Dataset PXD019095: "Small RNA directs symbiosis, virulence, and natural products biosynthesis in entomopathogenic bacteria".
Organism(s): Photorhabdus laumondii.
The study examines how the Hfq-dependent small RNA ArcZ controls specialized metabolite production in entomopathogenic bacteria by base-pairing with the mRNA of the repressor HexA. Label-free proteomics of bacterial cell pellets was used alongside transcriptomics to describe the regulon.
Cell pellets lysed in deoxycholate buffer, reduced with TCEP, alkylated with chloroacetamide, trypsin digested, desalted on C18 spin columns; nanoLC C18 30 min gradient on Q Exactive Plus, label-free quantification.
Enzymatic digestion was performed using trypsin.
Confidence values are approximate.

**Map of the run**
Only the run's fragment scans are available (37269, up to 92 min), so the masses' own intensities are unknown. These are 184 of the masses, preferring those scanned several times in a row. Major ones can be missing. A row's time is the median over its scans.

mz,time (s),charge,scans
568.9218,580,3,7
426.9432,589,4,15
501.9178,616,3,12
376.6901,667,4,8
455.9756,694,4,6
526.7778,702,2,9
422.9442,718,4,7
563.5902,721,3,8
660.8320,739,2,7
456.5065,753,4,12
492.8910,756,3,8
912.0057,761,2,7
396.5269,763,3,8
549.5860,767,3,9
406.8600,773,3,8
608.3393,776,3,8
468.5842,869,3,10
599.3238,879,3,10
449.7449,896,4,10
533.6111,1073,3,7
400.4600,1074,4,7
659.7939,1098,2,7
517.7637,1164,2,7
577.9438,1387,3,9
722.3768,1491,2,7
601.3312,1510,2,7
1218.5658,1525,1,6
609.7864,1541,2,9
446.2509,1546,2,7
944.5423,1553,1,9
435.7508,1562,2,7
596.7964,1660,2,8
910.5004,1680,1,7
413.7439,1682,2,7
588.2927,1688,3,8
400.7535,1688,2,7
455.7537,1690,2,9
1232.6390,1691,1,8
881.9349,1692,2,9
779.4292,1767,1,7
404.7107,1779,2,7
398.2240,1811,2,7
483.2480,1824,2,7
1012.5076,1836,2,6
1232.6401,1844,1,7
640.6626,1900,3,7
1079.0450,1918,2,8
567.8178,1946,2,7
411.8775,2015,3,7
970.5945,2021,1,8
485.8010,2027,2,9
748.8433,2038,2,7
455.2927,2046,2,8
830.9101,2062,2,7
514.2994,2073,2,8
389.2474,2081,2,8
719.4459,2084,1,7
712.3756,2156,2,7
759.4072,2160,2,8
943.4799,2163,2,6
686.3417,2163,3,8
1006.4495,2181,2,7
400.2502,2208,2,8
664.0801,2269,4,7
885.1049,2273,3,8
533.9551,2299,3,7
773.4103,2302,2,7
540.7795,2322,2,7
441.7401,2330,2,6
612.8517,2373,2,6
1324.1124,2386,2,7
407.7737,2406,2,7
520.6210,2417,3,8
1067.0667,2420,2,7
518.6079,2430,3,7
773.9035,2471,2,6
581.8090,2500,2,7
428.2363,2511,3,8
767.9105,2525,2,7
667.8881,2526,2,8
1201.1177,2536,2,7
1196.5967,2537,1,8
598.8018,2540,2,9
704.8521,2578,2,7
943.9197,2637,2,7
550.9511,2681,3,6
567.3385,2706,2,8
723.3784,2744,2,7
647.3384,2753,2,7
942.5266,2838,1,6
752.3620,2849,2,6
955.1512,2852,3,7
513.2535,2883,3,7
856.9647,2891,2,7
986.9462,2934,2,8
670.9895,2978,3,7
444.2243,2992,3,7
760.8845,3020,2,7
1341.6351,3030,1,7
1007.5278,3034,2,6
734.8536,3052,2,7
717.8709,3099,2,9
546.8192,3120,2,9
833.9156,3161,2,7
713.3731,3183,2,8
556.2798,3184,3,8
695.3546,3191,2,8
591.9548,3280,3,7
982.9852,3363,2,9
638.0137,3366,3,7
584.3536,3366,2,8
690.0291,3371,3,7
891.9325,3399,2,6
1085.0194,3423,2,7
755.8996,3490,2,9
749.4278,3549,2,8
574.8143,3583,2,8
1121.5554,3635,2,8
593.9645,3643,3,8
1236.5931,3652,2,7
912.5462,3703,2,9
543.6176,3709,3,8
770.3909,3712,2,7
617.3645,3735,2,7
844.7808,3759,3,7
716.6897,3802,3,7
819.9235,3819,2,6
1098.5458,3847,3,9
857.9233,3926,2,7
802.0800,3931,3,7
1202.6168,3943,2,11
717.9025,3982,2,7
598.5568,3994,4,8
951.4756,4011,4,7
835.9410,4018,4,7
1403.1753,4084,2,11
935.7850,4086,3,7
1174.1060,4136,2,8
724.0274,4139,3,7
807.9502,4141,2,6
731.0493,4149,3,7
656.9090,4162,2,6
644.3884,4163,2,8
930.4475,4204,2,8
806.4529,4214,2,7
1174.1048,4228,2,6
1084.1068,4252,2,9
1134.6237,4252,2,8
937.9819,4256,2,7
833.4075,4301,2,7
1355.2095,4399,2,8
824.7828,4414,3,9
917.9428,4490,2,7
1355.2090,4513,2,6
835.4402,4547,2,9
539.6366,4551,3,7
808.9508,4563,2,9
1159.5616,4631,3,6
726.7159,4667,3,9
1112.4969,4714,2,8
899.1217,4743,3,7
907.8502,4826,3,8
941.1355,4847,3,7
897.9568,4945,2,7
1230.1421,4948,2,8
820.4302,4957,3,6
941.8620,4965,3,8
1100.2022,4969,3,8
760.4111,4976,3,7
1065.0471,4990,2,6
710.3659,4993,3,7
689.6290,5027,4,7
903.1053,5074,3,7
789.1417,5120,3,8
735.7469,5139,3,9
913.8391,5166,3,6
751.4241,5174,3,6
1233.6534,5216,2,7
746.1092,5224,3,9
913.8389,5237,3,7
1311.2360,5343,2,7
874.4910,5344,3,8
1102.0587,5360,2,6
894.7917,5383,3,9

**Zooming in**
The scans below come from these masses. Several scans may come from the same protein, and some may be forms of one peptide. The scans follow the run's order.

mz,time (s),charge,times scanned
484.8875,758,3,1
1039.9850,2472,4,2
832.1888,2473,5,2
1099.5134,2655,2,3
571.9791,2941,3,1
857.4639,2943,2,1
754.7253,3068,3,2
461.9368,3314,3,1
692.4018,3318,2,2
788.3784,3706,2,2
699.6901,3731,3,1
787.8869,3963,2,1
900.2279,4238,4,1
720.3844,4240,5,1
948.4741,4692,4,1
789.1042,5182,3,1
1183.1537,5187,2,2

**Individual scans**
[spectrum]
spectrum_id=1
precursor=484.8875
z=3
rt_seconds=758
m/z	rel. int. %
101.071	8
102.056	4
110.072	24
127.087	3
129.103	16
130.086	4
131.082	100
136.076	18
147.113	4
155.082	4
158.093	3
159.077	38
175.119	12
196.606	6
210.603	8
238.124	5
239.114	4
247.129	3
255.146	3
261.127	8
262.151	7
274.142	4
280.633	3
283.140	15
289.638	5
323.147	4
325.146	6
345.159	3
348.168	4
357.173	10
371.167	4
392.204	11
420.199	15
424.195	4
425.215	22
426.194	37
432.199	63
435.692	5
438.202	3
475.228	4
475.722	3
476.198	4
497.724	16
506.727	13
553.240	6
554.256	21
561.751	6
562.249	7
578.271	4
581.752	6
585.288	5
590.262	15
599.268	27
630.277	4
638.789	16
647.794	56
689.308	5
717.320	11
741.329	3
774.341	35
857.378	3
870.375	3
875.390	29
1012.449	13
Candidate: SAPGQHTGYEYSR - 99%
Assigned peaks:
Q immonium 101.071
E immonium 102.056
H immonium 110.072
internal PG-CO 127.087
a2 131.082
Y immonium 136.076
internal PG 155.082
y1-NH3 158.093
b2 159.077
y1 175.119
internal HT 239.114
y2 262.151
b6-H2O^2+ 280.633
internal PGQ 283.140
b6^2+ 289.638
internal GQH 323.147
internal PGQH 420.199
internal GQHT 424.195
y3 425.215
y11^3+ 432.199
y7^2+ 438.202
y8-H2O^2+ 497.724
y8^2+ 506.727
y4 554.256
y9-H2O^2+ 561.751
y9-NH3^2+ 562.249
b6 578.271
y10-H2O^2+ 590.262
y10^2+ 599.268
y11-H2O^2+ 638.789
y11^2+ 647.794
y5 717.320
y6 774.341
y7-H2O 857.378
y7 875.390
y8 1012.449

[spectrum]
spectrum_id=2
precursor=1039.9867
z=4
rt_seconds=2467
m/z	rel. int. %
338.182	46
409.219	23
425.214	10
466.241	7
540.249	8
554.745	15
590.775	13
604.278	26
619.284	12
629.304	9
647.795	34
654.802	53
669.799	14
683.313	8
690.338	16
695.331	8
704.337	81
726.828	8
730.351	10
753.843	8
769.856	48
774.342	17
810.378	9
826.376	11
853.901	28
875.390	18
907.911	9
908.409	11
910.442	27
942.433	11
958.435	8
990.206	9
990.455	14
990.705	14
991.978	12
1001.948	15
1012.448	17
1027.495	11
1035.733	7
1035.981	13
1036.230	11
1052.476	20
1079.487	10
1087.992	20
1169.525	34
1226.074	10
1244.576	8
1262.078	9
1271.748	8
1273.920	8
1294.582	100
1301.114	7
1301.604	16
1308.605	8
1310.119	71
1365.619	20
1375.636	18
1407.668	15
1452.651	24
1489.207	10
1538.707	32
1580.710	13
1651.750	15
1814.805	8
Relative to scan 1, the neutral mass is about 2704.28 Da heavier. Recurring here: that scan's y3, y6, y7, y8 and y11^2+.
Candidate: TVHAGYTPDHTGAVMPAIYATSTYAQSAPGQHTGYEYSR - 99%
Assigned peaks:
b3 338.182
b4 409.219
y3 425.214
b5 466.241
b10^2+ 540.249
b11^2+ 590.775
b12^2+ 619.284
b6 629.304
y11^2+ 647.795
b13^2+ 654.802
y12^2+ 683.313
b14-H2O^2+ 695.331
b14^2+ 704.337
y13^2+ 726.828
b7 730.351
b15^2+ 769.856
y6 774.342
y15^2+ 826.376
b17^2+ 853.901
y7 875.390
y16^2+ 907.911
y16^2+ M+1 908.409
b18^2+ 910.442
b9 942.433
y17^2+ 958.435
b19^2+ 991.978
y18^2+ 1001.948
y8 1012.448
b20^2+ 1027.495
parent-NH3^4+ 1035.733
parent-NH3^4+ M+1 1035.981
parent-NH3^4+ M+2 1036.230
y19^2+ 1052.476
b10 1079.487
y20^2+ 1087.992
y21^2+ 1169.525
y22^2+ 1226.074
b24-H2O^2+ 1244.576
y36^3+ 1273.920
y11 1294.582
y24-H2O^2+ 1301.114
y24-NH3^2+ 1301.604
b13 1308.605
y24^2+ 1310.119
y12 1365.619
y25^2+ 1375.636
b14 1407.668
y13 1452.651
y28^2+ 1489.207
b15 1538.707
y14 1580.710
y15 1651.750
y16 1814.805

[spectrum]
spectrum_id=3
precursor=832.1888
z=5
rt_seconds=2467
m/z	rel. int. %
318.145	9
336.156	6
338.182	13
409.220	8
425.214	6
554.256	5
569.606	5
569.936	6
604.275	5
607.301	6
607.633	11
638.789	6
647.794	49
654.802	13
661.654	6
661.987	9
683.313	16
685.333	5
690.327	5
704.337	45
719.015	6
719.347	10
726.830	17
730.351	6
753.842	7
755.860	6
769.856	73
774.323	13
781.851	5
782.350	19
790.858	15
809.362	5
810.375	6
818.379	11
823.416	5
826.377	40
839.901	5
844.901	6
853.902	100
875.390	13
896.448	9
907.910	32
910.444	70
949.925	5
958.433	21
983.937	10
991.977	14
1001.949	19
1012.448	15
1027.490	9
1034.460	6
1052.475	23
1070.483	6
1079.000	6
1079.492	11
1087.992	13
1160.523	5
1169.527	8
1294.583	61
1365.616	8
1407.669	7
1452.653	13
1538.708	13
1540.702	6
Same neutral mass as scan 2, at another charge and at about the same time. Shared peaks include that scan's y13^2+, y15^2+, y16^2+, y17^2+, y18^2+, y19^2+, y20^2+ and y21^2+.
Candidate: TVHAGYTPDHTGAVMPAIYATSTYAQSAPGQHTGYEYSR - 99%
Assigned peaks:
internal YAT-H2O 318.145
internal YAT 336.156
b3 338.182
b4 409.220
y3 425.214
y4 554.256
b17^3+ 569.606
b17^3+ M+1 569.936
b18^3+ 607.301
b18^3+ M+1 607.633
y11-H2O^2+ 638.789
y11^2+ 647.794
b13^2+ 654.802
b19^3+ 661.654
b19^3+ M+1 661.987
y12^2+ 683.313
b20^3+ 685.333
b14^2+ 704.337
b21^3+ 719.015
b21^3+ M+1 719.347
y13^2+ 726.830
b7 730.351
b15^2+ 769.856
y14-H2O^2+ 781.851
y14-NH3^2+ 782.350
y14^2+ 790.858
b16^2+ 818.379
y15^2+ 826.377
b17-H2O^2+ 844.901
b17^2+ 853.902
y7 875.390
y16^2+ 907.910
b18^2+ 910.444
y17-NH3^2+ 949.925
y17^2+ 958.433
b19^2+ 991.977
y18^2+ 1001.949
y8 1012.448
b20^2+ 1027.490
y19^2+ 1052.475
b10 1079.492
y20^2+ 1087.992
y21-H2O^2+ 1160.523
y21^2+ 1169.527
y11 1294.583
y12 1365.616
b14 1407.669
y13 1452.653
b15 1538.708

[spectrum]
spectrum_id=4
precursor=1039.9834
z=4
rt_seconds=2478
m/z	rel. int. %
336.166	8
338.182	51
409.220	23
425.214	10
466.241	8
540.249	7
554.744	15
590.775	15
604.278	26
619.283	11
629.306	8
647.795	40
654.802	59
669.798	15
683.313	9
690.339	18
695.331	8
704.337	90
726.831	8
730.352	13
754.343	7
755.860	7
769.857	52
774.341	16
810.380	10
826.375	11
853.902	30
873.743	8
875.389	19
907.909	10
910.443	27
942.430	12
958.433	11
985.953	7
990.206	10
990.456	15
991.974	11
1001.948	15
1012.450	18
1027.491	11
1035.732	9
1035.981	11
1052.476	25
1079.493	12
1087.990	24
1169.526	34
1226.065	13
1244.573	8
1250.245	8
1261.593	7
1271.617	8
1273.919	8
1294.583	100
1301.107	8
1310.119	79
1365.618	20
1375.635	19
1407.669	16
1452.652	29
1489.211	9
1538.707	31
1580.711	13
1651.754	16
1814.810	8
Same neutral mass as scan 3, at another charge and at about the same time. Shared peaks include scan 3's y13^2+, y15^2+, y16^2+, y17^2+, y18^2+, y19^2+, y20^2+ and y21^2+.
Candidate: TVHAGYTPDHTGAVMPAIYATSTYAQSAPGQHTGYEYSR - 99%
Assigned peaks:
b3 338.182
b4 409.220
y3 425.214
b5 466.241
b10^2+ 540.249
b11^2+ 590.775
b12^2+ 619.283
b6 629.306
y11^2+ 647.795
b13^2+ 654.802
y12^2+ 683.313
b14-H2O^2+ 695.331
b14^2+ 704.337
y13^2+ 726.831
b7 730.352
b15^2+ 769.857
y6 774.341
y15^2+ 826.375
b17^2+ 853.902
y24^3+ 873.743
y7 875.389
y16^2+ 907.909
b18^2+ 910.443
b9 942.430
y17^2+ 958.433
b19^2+ 991.974
y18^2+ 1001.948
y8 1012.450
b20^2+ 1027.491
parent-NH3^4+ 1035.732
parent-NH3^4+ M+1 1035.981
y19^2+ 1052.476
b10 1079.493
y20^2+ 1087.990
y21^2+ 1169.526
y22^2+ 1226.065
y35^3+ 1250.245
y23^2+ 1261.593
y36^3+ 1273.919
y11 1294.583
y24-H2O^2+ 1301.107
y24^2+ 1310.119
y12 1365.618
y25^2+ 1375.635
b14 1407.669
y13 1452.652
b15 1538.707
y14 1580.711
y15 1651.754
y16 1814.810

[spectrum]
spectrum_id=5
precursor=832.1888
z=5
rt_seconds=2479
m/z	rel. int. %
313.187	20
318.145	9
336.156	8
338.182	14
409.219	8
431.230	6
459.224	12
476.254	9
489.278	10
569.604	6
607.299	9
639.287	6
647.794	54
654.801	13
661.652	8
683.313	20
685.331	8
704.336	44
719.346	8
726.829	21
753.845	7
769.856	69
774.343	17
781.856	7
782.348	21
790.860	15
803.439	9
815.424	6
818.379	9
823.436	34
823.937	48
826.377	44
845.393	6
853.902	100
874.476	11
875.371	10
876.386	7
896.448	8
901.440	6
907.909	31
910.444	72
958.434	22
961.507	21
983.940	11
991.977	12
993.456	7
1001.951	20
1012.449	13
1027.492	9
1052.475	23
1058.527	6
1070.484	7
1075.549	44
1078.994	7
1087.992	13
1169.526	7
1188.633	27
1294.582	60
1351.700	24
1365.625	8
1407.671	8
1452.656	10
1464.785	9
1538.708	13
Same precursor as scan 3 and at about the same time. The peaks in common include that scan's y14^2+, y15^2+, y16^2+, y17^2+, y18^2+, y19^2+, y20^2+ and y21^2+.
Candidate: TVHAGYTPDHTGAVMPAIYATSTYAQSAPGQHTGYEYSR - 98%
Assigned peaks:
internal YAT-H2O 318.145
internal YAT 336.156
b3 338.182
b4 409.219
b17^3+ 569.604
b18^3+ 607.299
y17^3+ 639.287
y11^2+ 647.794
b13^2+ 654.801
b19^3+ 661.652
y12^2+ 683.313
b20^3+ 685.331
b14^2+ 704.336
y13^2+ 726.829
b15^2+ 769.856
y6 774.343
y14-H2O^2+ 781.856
y14-NH3^2+ 782.348
y14^2+ 790.860
b16^2+ 818.379
y15^2+ 826.377
b17^2+ 853.902
b18-H2O^2+ 901.440
y16^2+ 907.909
b18^2+ 910.444
y17^2+ 958.434
b19^2+ 991.977
y18^2+ 1001.951
y8 1012.449
b20^2+ 1027.492
y19^2+ 1052.475
y20-H2O^2+ 1078.994
y20^2+ 1087.992
y21^2+ 1169.526
y11 1294.582
y12 1365.625
b14 1407.671
y13 1452.656
b15 1538.708
Looks chimeric with: QALYLNSANSINISR [z=2] - b3 313.187, b4 476.254, y4 489.278, y7 803.439, y8 874.476, y9 961.507, y10 1075.549, y11 1188.633, y12 1351.700, y13 1464.785

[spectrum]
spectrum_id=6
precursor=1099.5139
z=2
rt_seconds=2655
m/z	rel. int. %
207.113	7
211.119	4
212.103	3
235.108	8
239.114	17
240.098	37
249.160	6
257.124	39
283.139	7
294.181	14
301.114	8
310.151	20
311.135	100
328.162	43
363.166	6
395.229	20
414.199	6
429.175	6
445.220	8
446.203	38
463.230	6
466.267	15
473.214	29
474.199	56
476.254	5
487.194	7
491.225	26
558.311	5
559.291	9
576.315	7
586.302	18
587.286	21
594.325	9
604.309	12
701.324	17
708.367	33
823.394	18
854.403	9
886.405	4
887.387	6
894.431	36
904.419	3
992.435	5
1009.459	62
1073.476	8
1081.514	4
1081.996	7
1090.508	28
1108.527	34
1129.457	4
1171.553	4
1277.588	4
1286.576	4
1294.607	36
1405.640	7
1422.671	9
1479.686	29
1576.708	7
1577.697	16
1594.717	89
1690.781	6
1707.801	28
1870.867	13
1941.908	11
Candidate: unknown

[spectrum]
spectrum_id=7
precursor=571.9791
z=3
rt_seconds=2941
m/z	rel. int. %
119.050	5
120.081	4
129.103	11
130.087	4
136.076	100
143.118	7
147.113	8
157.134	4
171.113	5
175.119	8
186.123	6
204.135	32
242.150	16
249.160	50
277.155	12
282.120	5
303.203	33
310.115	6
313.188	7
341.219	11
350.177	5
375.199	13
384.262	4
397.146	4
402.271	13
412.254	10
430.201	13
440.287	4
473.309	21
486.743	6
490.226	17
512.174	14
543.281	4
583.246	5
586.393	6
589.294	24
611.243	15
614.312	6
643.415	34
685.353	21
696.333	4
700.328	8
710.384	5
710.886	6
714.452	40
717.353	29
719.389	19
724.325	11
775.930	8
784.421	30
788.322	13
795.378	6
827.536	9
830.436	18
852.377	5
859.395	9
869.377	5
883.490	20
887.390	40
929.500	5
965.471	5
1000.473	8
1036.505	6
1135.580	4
Candidate: YLN(deam)GHSDVIAGLAVVGK - 90%
Assigned peaks:
y1-H2O 129.103
y1-NH3 130.087
Y immonium 136.076
internal GL-CO 143.118
y1 147.113
internal GL 171.113
y2-H2O 186.123
y2 204.135
internal IAG 242.150
a2 249.160
b2 277.155
internal GHS 282.120
y3 303.203
internal N(deam)GH 310.115
internal AGLA 313.188
internal VIAG 341.219
y4-H2O 384.262
internal N(deam)GHS 397.146
y4 402.271
y5 473.309
y6 586.393
y7 643.415
y15-H2O^2+ 710.384
y15-H2O^2+ M+1 710.886
y8 714.452
y15^2+ 719.389
y16^2+ 775.930
b7 788.322
y9 827.536
a8 859.395
b8-H2O 869.377
b8 887.390
b9 1000.473

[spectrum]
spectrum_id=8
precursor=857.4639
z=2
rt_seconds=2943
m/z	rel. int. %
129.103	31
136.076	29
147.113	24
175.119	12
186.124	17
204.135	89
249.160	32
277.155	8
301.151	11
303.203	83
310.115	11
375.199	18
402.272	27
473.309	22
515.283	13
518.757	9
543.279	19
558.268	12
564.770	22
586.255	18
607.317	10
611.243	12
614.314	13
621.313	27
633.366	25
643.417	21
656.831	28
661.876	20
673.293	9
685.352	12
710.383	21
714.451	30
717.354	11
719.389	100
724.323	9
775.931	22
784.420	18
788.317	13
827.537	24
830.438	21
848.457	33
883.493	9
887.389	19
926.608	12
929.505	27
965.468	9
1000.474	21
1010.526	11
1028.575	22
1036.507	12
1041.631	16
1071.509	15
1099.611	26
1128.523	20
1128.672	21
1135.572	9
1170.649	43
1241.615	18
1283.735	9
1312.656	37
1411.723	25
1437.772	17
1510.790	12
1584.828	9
The same neutral mass as scan 7, at another charge and at about the same time. Shared peaks include scan 7's y3, y4, y5, y7, y8, y9, y15^2+ and y16^2+.
Candidate: YLN(deam)GHSDVIAGLAVVGK - 98%
Assigned peaks:
y1-H2O 129.103
Y immonium 136.076
y1 147.113
y2-H2O 186.124
y2 204.135
a2 249.160
b2 277.155
y3 303.203
internal N(deam)GH 310.115
y4 402.272
y5 473.309
b11^2+ 564.770
b12^2+ 621.313
y13^2+ 633.366
y7 643.417
b13^2+ 656.831
y14^2+ 661.876
b6 673.293
y15-H2O^2+ 710.383
y8 714.451
y15^2+ 719.389
y16^2+ 775.931
b7 788.317
y9 827.537
parent-H2O^2+ 848.457
b8 887.389
y10 926.608
b9 1000.474
y11 1041.631
b10 1071.509
b11 1128.523
y12 1128.672
b12 1241.615
b13 1312.656
b14 1411.723
y15 1437.772
b15 1510.790

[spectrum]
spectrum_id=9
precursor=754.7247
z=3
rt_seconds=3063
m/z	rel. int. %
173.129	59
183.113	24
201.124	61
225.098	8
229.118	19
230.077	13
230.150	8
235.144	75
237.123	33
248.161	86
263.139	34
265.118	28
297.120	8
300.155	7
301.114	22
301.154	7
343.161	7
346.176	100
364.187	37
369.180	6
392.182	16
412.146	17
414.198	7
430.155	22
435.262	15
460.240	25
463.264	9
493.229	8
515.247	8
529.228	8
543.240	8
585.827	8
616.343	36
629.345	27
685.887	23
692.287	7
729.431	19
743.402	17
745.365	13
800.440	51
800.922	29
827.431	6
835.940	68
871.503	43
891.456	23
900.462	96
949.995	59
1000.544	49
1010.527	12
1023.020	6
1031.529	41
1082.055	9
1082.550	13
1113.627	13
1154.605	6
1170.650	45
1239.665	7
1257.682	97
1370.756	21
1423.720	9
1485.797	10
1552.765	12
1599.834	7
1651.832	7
Candidate: VTYVEANDISGLEAAIRPDTK - 99%
Assigned peaks:
a2 173.129
b2-H2O 183.113
b2 201.124
internal VE 229.118
internal ND 230.077
y2-H2O 230.150
internal YV-CO 235.144
internal TY-CO 237.123
y2 248.161
internal YV 263.139
internal TY 265.118
internal VEA 300.155
internal AND 301.114
internal NDI 343.161
b3-H2O 346.176
b3 364.187
internal YVE 392.182
internal VEAN 414.198
internal EAND 430.155
y4 460.240
internal TYVE 493.229
y11^2+ 585.827
y5 616.343
y12^2+ 629.345
y13^2+ 685.887
y6 729.431
y14^2+ 743.402
y16-NH3^2+ 827.431
y16^2+ 835.940
y8 871.503
y17-H2O^2+ 891.456
y17^2+ 900.462
y18^2+ 949.995
y9 1000.544
y19-NH3^2+ 1023.020
y19^2+ 1031.529
y20^2+ 1082.055
y20^2+ M+1 1082.550
y10 1113.627
y11 1170.650
y12-H2O 1239.665
y12 1257.682
y13 1370.756
y14 1485.797
y15 1599.834

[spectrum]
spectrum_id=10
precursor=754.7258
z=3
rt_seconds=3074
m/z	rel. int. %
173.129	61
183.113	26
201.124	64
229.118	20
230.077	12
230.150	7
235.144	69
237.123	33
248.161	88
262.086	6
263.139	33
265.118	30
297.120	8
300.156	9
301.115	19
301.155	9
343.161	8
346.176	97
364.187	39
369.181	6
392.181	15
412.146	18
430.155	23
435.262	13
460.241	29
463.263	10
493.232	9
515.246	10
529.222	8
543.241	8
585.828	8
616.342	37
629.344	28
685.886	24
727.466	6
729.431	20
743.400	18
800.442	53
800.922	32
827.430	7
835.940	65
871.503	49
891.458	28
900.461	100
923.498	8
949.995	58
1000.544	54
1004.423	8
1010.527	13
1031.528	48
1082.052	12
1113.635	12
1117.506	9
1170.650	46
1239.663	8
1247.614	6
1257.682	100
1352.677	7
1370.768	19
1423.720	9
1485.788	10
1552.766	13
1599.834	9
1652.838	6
The same precursor as scan 9 and at about the same time. Recurring here: scan 9's y14, y14^2+, y15, y16^2+, y17^2+, y18^2+, y19^2+ and y20^2+.
Candidate: VTYVEANDISGLEAAIRPDTK - 99%
Assigned peaks:
a2 173.129
b2-H2O 183.113
b2 201.124
internal VE 229.118
internal ND 230.077
y2-H2O 230.150
internal YV-CO 235.144
internal TY-CO 237.123
y2 248.161
internal YV 263.139
internal TY 265.118
internal VEA 300.156
internal AND 301.115
internal NDI 343.161
b3-H2O 346.176
b3 364.187
internal YVE 392.181
internal EAND 430.155
y4 460.241
internal TYVE 493.232
y11^2+ 585.828
y5 616.342
y12^2+ 629.344
y13^2+ 685.886
y6 729.431
y14^2+ 743.400
y16-NH3^2+ 827.430
y16^2+ 835.940
y8 871.503
y17-H2O^2+ 891.458
y17^2+ 900.461
y18^2+ 949.995
y9 1000.544
y19^2+ 1031.528
y20^2+ 1082.052
y10 1113.635
y11 1170.650
y12-H2O 1239.663
y12 1257.682
y13 1370.768
y14 1485.788
y15 1599.834

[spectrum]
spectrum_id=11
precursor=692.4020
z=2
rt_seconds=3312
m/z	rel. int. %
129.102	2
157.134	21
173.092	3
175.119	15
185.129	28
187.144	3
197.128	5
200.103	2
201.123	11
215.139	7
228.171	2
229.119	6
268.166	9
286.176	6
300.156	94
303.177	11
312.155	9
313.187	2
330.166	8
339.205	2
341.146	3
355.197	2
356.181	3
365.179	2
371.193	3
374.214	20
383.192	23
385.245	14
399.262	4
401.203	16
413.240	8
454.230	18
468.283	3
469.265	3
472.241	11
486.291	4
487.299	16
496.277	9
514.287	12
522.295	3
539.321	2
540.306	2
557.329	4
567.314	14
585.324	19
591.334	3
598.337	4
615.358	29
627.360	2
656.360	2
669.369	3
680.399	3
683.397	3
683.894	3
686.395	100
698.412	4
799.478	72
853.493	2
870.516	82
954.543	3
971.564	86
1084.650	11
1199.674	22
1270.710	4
Candidate: LADLTAIAQIAQR - 99%
Assigned peaks:
a2 157.134
internal TA 173.092
y1 175.119
b2 185.129
internal LT-CO 187.144
internal LT-H2O 197.128
internal AQ 200.103
internal DL-CO 201.123
internal LT 215.139
internal DL 229.119
internal LTA-H2O 268.166
internal LTA 286.176
b3 300.156
y2 303.177
internal DLT-H2O 312.155
internal IAQ 313.187
internal DLT 330.166
y3 374.214
a4 385.245
internal LTAI 399.262
internal ADLT 401.203
b4 413.240
a5 486.291
y4 487.299
b5-H2O 496.277
b5 514.287
a6 557.329
b6-H2O 567.314
b6 585.324
y11-H2O^2+ 591.334
y5 615.358
y6-NH3 669.369
b7-H2O 680.399
parent-H2O^2+ 683.397
parent-NH3^2+ 683.894
y6 686.395
b7 698.412
y7 799.478
y8-NH3 853.493
y8 870.516
y9-NH3 954.543
y9 971.564
y10 1084.650
y11 1199.674
y12 1270.710

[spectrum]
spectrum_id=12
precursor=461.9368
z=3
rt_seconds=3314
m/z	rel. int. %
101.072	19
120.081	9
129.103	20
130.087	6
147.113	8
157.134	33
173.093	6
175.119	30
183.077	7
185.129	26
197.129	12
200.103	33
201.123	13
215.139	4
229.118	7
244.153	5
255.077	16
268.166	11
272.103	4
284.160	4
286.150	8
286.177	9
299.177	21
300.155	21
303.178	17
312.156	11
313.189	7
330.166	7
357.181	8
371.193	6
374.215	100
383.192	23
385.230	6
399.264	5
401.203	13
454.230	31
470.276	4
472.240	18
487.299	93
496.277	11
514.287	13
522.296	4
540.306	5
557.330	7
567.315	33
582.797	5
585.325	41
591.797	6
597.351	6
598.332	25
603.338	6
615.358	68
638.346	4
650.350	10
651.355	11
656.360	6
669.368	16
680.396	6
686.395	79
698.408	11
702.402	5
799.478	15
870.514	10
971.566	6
Same neutral mass as scan 11, at another charge and at about the same time. Recurring here: that scan's y2, y3, y4, y5, y6, y7, y8 and y9.
Candidate: LADLTAIAQIAQR - 99%
Assigned peaks:
Q immonium 101.072
a2 157.134
internal TA 173.093
y1 175.119
b2 185.129
internal LT-H2O 197.129
internal AQ 200.103
internal DL-CO 201.123
internal LT 215.139
internal DL 229.118
y4^2+ 244.153
internal LTA-H2O 268.166
y2-NH3 286.150
internal LTA 286.177
b3 300.155
y2 303.178
internal DLT-H2O 312.156
internal IAQ 313.189
internal DLT 330.166
y3 374.215
internal LTAI 399.264
internal ADLT 401.203
y4-NH3 470.276
y4 487.299
b5-H2O 496.277
b5 514.287
a6 557.330
b6-H2O 567.315
b6 585.325
y5-NH3 598.332
y5 615.358
y6-NH3 669.368
b7-H2O 680.396
y6 686.395
b7 698.408
y7 799.478
y8 870.514
y9 971.566

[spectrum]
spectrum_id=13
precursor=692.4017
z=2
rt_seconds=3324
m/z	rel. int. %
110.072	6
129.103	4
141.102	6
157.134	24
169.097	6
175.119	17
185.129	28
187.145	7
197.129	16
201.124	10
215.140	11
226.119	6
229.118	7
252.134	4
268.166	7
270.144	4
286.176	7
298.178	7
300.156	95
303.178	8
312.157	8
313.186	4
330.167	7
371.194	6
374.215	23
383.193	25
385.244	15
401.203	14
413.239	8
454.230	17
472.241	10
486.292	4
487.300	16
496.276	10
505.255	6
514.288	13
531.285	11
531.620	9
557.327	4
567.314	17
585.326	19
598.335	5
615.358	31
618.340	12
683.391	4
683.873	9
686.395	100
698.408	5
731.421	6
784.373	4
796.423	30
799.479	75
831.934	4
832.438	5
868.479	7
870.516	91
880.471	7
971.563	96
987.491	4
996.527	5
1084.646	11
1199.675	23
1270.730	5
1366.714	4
The same neutral mass as scan 12, at another charge and at about the same time. The peaks in common include scan 12's y2, y3, y4, y5, y6, y7, y8 and y9.
Candidate: LADLTAIAQIAQR - 99%
Assigned peaks:
a2 157.134
y1 175.119
b2 185.129
internal DL-CO 201.124
internal DL 229.118
internal LTA-H2O 268.166
internal LTA 286.176
b3 300.156
y2 303.178
internal DLT-H2O 312.157
internal IAQ 313.186
internal DLT 330.167
y3 374.215
a4 385.244
internal ADLT 401.203
b4 413.239
a5 486.292
y4 487.300
b5-H2O 496.276
b5 514.288
a6 557.327
b6-H2O 567.314
b6 585.326
y5-NH3 598.335
y5 615.358
parent-H2O^2+ 683.391
y6 686.395
b7 698.408
y7 799.479
y8 870.516
b9-NH3 880.471
y9 971.563
y10 1084.646
y11 1199.675
Looks chimeric with: LTTPAPQGEALQHILAAGMR [z=3] - b2 215.140, y5 505.255, y6 618.340, y7 731.421, y8 868.479, y13 1366.714

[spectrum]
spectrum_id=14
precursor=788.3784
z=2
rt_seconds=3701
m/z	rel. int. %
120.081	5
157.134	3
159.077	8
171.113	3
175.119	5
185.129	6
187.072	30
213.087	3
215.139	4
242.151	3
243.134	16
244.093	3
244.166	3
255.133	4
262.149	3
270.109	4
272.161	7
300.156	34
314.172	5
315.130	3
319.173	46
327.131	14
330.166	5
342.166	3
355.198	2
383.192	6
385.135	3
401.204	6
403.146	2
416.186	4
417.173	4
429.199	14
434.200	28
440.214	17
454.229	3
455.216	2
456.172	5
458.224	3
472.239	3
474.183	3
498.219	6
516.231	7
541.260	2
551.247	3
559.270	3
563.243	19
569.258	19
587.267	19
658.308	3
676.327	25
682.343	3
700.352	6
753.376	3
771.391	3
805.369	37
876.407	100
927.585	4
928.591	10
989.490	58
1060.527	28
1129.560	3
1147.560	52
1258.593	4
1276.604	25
Candidate: DALESAIAELEN(deam)GSR - 99%
Assigned peaks:
internal AL-CO 157.134
a2 159.077
y1 175.119
internal AL 185.129
b2 187.072
internal LE-CO 215.139
internal LE 243.134
y2 262.149
a3 272.161
b3 300.156
internal ALE 314.172
y3 319.173
internal LES 330.166
a4 401.204
y4-H2O 416.186
y4-NH3 417.173
b4 429.199
y4 434.200
b5-H2O 498.219
b5 516.231
a6 559.270
y5 563.243
b6-H2O 569.258
b6 587.267
y6 676.327
b7-H2O 682.343
b7 700.352
b8-H2O 753.376
b8 771.391
y7 805.369
y8 876.407
y9 989.490
y10 1060.527
y11-H2O 1129.560
y11 1147.560
y12-H2O 1258.593
y12 1276.604

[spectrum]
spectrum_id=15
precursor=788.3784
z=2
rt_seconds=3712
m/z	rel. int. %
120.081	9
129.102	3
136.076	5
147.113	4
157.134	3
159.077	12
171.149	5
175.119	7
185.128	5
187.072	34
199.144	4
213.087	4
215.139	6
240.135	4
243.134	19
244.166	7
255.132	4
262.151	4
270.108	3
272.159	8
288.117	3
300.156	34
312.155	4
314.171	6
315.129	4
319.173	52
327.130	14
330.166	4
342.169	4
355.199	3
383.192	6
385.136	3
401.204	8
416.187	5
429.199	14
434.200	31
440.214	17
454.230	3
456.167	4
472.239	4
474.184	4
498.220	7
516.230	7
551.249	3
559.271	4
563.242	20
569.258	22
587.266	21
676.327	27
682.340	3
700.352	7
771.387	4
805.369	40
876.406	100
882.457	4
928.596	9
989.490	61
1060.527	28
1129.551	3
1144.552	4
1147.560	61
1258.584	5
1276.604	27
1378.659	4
The same precursor as scan 14 and at about the same time. Shared peaks include scan 14's y5, y6, y7, y8, y9, y10, y11 and y12.
Candidate: DALESAIAELEN(deam)GSR - 99%
Assigned peaks:
internal AL-CO 157.134
a2 159.077
y1 175.119
internal AL 185.128
b2 187.072
internal LE-CO 215.139
internal LE 243.134
y2 262.151
internal ESA-H2O 270.108
a3 272.159
internal ESA 288.117
b3 300.156
internal LES-H2O 312.155
internal ALE 314.171
y3 319.173
internal LES 330.166
a4 401.204
y4-H2O 416.187
b4 429.199
y4 434.200
b5-H2O 498.220
b5 516.230
a6 559.271
y5 563.242
b6-H2O 569.258
b6 587.266
y6 676.327
b7-H2O 682.340
b7 700.352
b8 771.387
y7 805.369
y8 876.406
y9 989.490
y10 1060.527
y11-H2O 1129.551
y11 1147.560
y12-H2O 1258.584
y12 1276.604

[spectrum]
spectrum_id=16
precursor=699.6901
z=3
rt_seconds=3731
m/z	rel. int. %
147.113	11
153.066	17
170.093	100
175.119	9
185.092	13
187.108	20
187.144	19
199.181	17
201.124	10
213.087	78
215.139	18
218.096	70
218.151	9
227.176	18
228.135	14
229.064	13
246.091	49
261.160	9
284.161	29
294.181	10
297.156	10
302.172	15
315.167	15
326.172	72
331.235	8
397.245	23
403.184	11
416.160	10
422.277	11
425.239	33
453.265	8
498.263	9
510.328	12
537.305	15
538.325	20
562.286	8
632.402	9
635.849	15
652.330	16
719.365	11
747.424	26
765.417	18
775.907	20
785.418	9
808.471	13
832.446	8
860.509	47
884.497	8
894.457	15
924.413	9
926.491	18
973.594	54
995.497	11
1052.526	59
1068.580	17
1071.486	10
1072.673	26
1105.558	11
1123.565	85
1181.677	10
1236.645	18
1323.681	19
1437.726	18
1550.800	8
Candidate: NMSTILNSIAGTEIDDKFK - 99%
Assigned peaks:
y1 147.113
internal TI-CO 187.144
internal IL-CO 199.181
internal SI 201.124
internal TI 215.139
a2 218.096
internal IL 227.176
internal LN 228.135
b2-NH3 229.064
b2 246.091
internal STI-H2O 284.161
y2 294.181
internal LNS-H2O 297.156
internal STI 302.172
internal LNS 315.167
b4-H2O 416.160
y3 422.277
y4 537.305
y10^2+ 562.286
y5 652.330
y13^2+ 719.365
y6 765.417
y14^2+ 775.907
y15^2+ 832.446
y7 894.457
y17^2+ 926.491
y8 995.497
y9 1052.526
y10-H2O 1105.558
y10 1123.565
y11 1236.645
y12 1323.681
y13 1437.726
y14 1550.800

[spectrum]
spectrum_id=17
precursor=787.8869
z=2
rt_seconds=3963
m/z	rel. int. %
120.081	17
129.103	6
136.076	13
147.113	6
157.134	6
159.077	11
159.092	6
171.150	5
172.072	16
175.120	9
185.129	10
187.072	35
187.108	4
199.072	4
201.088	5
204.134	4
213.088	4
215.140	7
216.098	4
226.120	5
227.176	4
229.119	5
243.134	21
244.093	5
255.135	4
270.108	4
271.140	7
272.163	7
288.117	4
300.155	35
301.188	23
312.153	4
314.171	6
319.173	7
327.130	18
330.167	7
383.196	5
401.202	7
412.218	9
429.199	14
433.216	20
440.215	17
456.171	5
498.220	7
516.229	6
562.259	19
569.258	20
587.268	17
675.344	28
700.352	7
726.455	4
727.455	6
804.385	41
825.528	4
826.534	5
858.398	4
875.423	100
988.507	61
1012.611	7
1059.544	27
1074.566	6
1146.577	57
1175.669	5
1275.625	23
Against scan 14, this peptide measures about 0.98 Da lighter. Shared peaks include that scan's b2, b3, b4, b5, b6, b7, y1 and y3. Moved by the same mass: scan 14's y4 to 433.216, y5 to 562.259, y6 to 675.344, y7 to 804.385, y8 to 875.423.
Candidate: DALESAIAELENGSR - 99%
Assigned peaks:
internal AL-CO 157.134
a2 159.077
y1 175.120
internal AL 185.129
b2 187.072
internal AE 201.088
internal LE-CO 215.140
internal EN-CO 216.098
internal LE 243.134
internal EN 244.093
internal ESA-H2O 270.108
a3 272.163
internal ESA 288.117
b3 300.155
internal LES-H2O 312.153
internal ALE 314.171
y3 319.173
internal LES 330.167
a4 401.202
b4 429.199
y4 433.216
b5-H2O 498.220
b5 516.229
y5 562.259
b6-H2O 569.258
b6 587.268
y6 675.344
b7 700.352
y7 804.385
y8-NH3 858.398
y8 875.423
y9 988.507
y10 1059.544
y11 1146.577
y12 1275.625
Looks chimeric with: GNVEYWVALIQPGK [z=2] - y1 147.113, b2 172.072, y2 204.134, b3 271.140, y3 301.188, y7 726.455, y8 825.528

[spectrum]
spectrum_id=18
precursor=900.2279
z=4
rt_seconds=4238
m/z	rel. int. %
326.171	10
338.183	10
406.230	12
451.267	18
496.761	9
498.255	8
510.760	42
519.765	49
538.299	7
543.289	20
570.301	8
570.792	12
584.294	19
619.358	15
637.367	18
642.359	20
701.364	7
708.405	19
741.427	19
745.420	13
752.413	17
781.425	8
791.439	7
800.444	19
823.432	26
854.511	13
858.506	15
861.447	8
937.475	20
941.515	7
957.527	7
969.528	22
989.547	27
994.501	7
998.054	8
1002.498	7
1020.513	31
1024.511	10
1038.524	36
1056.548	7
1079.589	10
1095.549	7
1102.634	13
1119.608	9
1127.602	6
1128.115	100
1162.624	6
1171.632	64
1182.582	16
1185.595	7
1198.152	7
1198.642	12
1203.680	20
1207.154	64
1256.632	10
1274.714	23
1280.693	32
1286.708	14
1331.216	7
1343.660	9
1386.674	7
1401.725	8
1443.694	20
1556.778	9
Candidate: HSIISVADNTFASPYLQRPVDLGFDIVVHSATK - 99%
Assigned peaks:
b3 338.183
y4 406.230
b4 451.267
b10-H2O^2+ 510.760
b10^2+ 519.765
b5 538.299
y5 543.289
b11-H2O^2+ 584.294
b6-H2O 619.358
b6 637.367
y6 642.359
b7 708.405
y7 741.427
y20^3+ 752.413
y21^3+ 781.425
b8 823.432
y8 854.511
b9 937.475
y17^2+ 941.515
y18-NH3^2+ 989.547
y18^2+ 998.054
b10-H2O 1020.513
b10 1038.524
y19^2+ 1079.589
y20-NH3^2+ 1119.608
y20^2+ 1128.115
y21-H2O^2+ 1162.624
y21^2+ 1171.632
b11 1185.595
y22-H2O^2+ 1198.152
y22-NH3^2+ 1198.642
y22^2+ 1207.154
b12 1256.632
y23^2+ 1280.693
y12 1286.708
y24^2+ 1331.216
b13 1343.660

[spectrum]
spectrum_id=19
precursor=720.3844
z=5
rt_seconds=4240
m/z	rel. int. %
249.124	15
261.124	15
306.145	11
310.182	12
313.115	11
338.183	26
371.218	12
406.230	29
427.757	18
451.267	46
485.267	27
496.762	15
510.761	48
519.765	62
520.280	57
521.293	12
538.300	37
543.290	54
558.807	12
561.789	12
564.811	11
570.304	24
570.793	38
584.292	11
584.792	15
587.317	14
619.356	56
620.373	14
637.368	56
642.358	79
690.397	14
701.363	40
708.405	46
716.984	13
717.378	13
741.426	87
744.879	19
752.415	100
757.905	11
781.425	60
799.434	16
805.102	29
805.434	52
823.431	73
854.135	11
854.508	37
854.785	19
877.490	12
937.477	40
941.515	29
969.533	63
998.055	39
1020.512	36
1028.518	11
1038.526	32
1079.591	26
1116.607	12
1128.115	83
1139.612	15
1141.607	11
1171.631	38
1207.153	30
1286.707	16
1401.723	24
The same neutral mass as scan 18, in a different charge state and at about the same time. The peaks in common include that scan's y17^2+, y18^2+, y19^2+, y20^2+, y20^3+, y21^2+, y21^3+ and y22^2+.
Candidate: HSIISVADNTFASPYLQRPVDLGFDIVVHSATK - 90%
Assigned peaks:
internal TF 249.124
internal PY 261.124
internal FAS 306.145
b3 338.183
y7^2+ 371.218
y4 406.230
y8^2+ 427.757
b4 451.267
y9^2+ 485.267
b10-H2O^2+ 510.761
b10^2+ 519.765
b5 538.300
y5 543.290
y10^2+ 558.807
b11-H2O^2+ 584.292
b11-NH3^2+ 584.792
y11^2+ 587.317
b6-H2O 619.356
b6 637.368
y6 642.358
b7-H2O 690.397
b7 708.405
parent-NH3^5+ 716.984
y7 741.426
y20^3+ 752.415
y21^3+ 781.425
y15^2+ 799.434
y22^3+ 805.102
y22^3+ M+1 805.434
b8 823.431
y8 854.508
y16^2+ 877.490
b9 937.477
y17^2+ 941.515
y9 969.533
y18^2+ 998.055
b10-H2O 1020.512
b10 1038.526
y19^2+ 1079.591
y10 1116.607
y20^2+ 1128.115
y21^2+ 1171.631
y22^2+ 1207.153
y12 1286.707

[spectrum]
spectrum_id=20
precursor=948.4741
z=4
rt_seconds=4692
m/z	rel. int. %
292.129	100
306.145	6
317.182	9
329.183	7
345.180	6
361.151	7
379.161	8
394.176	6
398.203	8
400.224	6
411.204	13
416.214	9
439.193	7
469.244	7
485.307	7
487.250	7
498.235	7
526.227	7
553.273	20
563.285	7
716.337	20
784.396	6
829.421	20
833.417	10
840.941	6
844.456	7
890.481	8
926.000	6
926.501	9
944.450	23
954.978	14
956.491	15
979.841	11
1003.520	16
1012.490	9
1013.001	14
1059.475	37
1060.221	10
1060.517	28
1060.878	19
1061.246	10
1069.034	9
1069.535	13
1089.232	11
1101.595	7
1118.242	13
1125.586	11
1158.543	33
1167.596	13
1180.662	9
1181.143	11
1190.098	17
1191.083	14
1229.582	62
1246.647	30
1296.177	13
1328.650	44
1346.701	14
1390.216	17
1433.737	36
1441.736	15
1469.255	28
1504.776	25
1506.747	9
Candidate: GYAFSSGLAASSTVLELLDKDSHLVAVDDLYGGTYR - 99%
Assigned peaks:
b3 292.129
internal AFS 306.145
internal SGLA 329.183
internal SSGL 345.180
internal FSSG 379.161
a4 411.204
b4 439.193
a5 498.235
b5 526.227
y5 553.273
y6 716.337
y7 829.421
y15^2+ 833.417
y8 944.450
y17^2+ 954.978
y27^3+ 979.841
y28^3+ 1003.520
b11 1012.490
y9 1059.475
y30^3+ 1060.221
y19-NH3^2+ 1060.517
y19^2+ 1069.034
y19^2+ M+1 1069.535
y31^3+ 1089.232
b33^3+ 1118.242
y20^2+ 1125.586
y10 1158.543
y21^2+ 1190.098
y11 1229.582
y22^2+ 1246.647
y23^2+ 1296.177
y12 1328.650
y24^2+ 1346.701
y25^2+ 1390.216
y26^2+ 1433.737
y13 1441.736
y27^2+ 1469.255
y28^2+ 1504.776

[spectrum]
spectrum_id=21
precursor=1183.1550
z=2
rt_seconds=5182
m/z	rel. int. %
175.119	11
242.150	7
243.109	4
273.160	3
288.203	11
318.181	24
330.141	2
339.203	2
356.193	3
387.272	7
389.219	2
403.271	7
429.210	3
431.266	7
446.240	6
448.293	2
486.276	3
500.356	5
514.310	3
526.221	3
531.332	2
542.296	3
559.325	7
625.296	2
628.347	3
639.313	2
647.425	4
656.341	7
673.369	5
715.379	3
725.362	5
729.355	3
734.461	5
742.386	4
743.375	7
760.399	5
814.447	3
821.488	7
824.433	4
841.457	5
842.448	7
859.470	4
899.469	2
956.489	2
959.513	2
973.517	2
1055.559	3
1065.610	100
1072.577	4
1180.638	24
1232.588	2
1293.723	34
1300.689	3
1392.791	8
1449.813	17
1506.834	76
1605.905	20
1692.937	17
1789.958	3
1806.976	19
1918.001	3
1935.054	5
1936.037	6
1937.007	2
Candidate: LGFLQNSVGGVLDPFSSFLVLR - 99%
Assigned peaks:
y1 175.119
internal LQ 242.150
internal QN 243.109
y2 288.203
b3 318.181
internal QNS 330.141
internal LQN 356.193
y3 387.272
internal FLQ 389.219
a4 403.271
internal QNSV 429.210
b4 431.266
internal GFLQ 446.240
y4 500.356
a5 531.332
b5-NH3 542.296
b5 559.325
y5 647.425
b6-NH3 656.341
b6 673.369
y6 734.461
b7-H2O 742.386
b7-NH3 743.375
b7 760.399
y7 821.488
b8-H2O 841.457
b8-NH3 842.448
b8 859.470
b9-NH3 899.469
b10-NH3 956.489
y18-NH3^2+ 959.513
b10 973.517
b11-NH3 1055.559
y9 1065.610
b11 1072.577
y10 1180.638
y11 1293.723
b13 1300.689
y12 1392.791
y13 1449.813
y14 1506.834
y15 1605.905
y16 1692.937
y17-NH3 1789.958
y17 1806.976
y18-NH3 1918.001

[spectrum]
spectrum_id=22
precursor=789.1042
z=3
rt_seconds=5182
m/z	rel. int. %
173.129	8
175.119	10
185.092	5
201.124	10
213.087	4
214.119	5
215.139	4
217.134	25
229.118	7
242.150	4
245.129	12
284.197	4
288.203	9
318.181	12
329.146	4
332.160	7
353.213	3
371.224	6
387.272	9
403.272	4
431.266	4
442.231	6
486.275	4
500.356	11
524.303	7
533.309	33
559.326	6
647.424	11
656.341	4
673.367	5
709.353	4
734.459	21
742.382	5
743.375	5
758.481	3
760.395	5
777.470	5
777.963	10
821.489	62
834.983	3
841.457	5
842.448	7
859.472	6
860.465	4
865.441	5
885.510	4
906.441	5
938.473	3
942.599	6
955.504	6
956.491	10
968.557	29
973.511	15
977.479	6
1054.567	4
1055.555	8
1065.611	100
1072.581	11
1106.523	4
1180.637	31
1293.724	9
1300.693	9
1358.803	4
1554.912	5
The same neutral mass as scan 21, at another charge and at about the same time. The peaks in common include that scan's y3, y4, y5, y6, y7, y9, y10 and y11.
Candidate: LGFLQNSVGGVLDPFSSFLVLR - 99%
Assigned peaks:
y1 175.119
internal DP-CO 185.092
internal LD-CO 201.124
internal DP 213.087
internal VGG 214.119
internal PF-CO 217.134
internal LD 229.118
internal LQ 242.150
internal PF 245.129
y2 288.203
b3 318.181
internal PFS 332.160
y3 387.272
a4 403.272
b4 431.266
y4 500.356
y9-H2O^2+ 524.303
y9^2+ 533.309
b5 559.326
y5 647.424
b6-NH3 656.341
b6 673.367
y6 734.459
b7-H2O 742.382
b7-NH3 743.375
b7 760.395
y7 821.489
b8-H2O 841.457
b8-NH3 842.448
b8 859.472
b8 M+1 860.465
b10-H2O 955.504
b10-NH3 956.491
y8 968.557
b10 973.511
b11-H2O 1054.567
b11-NH3 1055.555
y9 1065.611
b11 1072.581
y10 1180.637
y11 1293.724
b13 1300.693

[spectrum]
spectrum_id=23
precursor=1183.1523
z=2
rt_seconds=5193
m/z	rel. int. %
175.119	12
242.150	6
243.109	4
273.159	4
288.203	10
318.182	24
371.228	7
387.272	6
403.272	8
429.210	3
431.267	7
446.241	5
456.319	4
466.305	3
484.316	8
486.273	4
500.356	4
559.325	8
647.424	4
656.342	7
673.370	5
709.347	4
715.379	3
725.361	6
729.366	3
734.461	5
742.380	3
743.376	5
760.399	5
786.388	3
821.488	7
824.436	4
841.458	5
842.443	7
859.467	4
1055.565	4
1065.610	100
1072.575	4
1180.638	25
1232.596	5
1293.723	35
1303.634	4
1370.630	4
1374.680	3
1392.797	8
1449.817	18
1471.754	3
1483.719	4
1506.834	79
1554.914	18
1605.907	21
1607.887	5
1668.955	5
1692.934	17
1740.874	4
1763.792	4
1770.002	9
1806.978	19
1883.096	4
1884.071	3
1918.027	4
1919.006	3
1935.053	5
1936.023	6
Same neutral mass as scan 22, in a different charge state and at about the same time. The peaks in common include scan 22's y3, y4, y5, y6, y7, y9, y10 and y11.
Candidate: LGFLQNSVGGVLDPFSSFLVLR - 99%
Assigned peaks:
y1 175.119
internal LQ 242.150
internal QN 243.109
y2 288.203
b3 318.182
y3 387.272
a4 403.272
internal QNSV 429.210
b4 431.267
internal GFLQ 446.241
y4 500.356
b5 559.325
y5 647.424
b6-NH3 656.342
b6 673.370
y6 734.461
b7-NH3 743.376
b7 760.399
y7 821.488
b8-H2O 841.458
b8-NH3 842.443
b8 859.467
y9 1065.610
b11 1072.575
y10 1180.638
y11 1293.723
y12 1392.797
y13 1449.817
y14 1506.834
y15 1605.907
y16 1692.934
y17 1806.978
y18 1935.053

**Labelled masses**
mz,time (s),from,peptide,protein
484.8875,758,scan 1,SAPGQHTGYEYSR,Aminotransferase class I/II-fold pyridoxal phosphate-dependent enzyme (A0A6L9JU52)
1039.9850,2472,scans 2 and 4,TVHAGYTPDHTGAVMPAIYATSTYAQSAPGQHTGYEYSR,Aminotransferase class I/II-fold pyridoxal phosphate-dependent enzyme (A0A6L9JU52)
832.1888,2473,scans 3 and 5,TVHAGYTPDHTGAVMPAIYATSTYAQSAPGQHTGYEYSR,Aminotransferase class I/II-fold pyridoxal phosphate-dependent enzyme (A0A6L9JU52)
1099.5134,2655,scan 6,unknown,-
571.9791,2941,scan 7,YLN(deam)GHSDVIAGLAVVGK,Aminotransferase class I/II-fold pyridoxal phosphate-dependent enzyme (A0A6L9JU52)
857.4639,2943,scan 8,YLN(deam)GHSDVIAGLAVVGK,Aminotransferase class I/II-fold pyridoxal phosphate-dependent enzyme (A0A6L9JU52)
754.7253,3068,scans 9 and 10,VTYVEANDISGLEAAIRPDTK,Aminotransferase class I/II-fold pyridoxal phosphate-dependent enzyme (A0A6L9JU52)
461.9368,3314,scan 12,LADLTAIAQIAQR,Aminotransferase class I/II-fold pyridoxal phosphate-dependent enzyme (A0A6L9JU52)
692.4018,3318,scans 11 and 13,LADLTAIAQIAQR,Aminotransferase class I/II-fold pyridoxal phosphate-dependent enzyme (A0A6L9JU52)
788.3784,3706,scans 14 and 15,DALESAIAELEN(deam)GSR,Aminotransferase class I/II-fold pyridoxal phosphate-dependent enzyme (A0A6L9JU52)
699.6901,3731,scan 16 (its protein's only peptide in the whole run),NMSTILNSIAGTEIDDKFK,Carboxymuconolactone decarboxylase family protein (A0A6L9JPY1) (rests on one peptide)
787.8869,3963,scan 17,DALESAIAELENGSR,Aminotransferase class I/II-fold pyridoxal phosphate-dependent enzyme (A0A6L9JU52)
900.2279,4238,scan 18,HSIISVADNTFASPYLQRPVDLGFDIVVHSATK,Aminotransferase class I/II-fold pyridoxal phosphate-dependent enzyme (A0A6L9JU52)
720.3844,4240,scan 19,HSIISVADNTFASPYLQRPVDLGFDIVVHSATK,Aminotransferase class I/II-fold pyridoxal phosphate-dependent enzyme (A0A6L9JU52)
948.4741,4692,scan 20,GYAFSSGLAASSTVLELLDKDSHLVAVDDLYGGTYR,Aminotransferase class I/II-fold pyridoxal phosphate-dependent enzyme (A0A6L9JU52)
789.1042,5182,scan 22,LGFLQNSVGGVLDPFSSFLVLR,Aminotransferase class I/II-fold pyridoxal phosphate-dependent enzyme (A0A6L9JU52)
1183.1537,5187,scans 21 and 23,LGFLQNSVGGVLDPFSSFLVLR,Aminotransferase class I/II-fold pyridoxal phosphate-dependent enzyme (A0A6L9JU52)

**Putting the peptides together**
- Scans 1, 2, 3, 4, 5, 7, 8, 9, 10, 11, 12, 13, 14, 15, 17, 18, 19, 20, 21, 22 and 23: 9 peptides of Aminotransferase class I/II-fold pyridoxal phosphate-dependent enzyme (GPY51_20790, A0A6L9JU52). These scans cover residues 8-46, 53-103, 117-137, 151-213 and 221-242 of its 384 residues.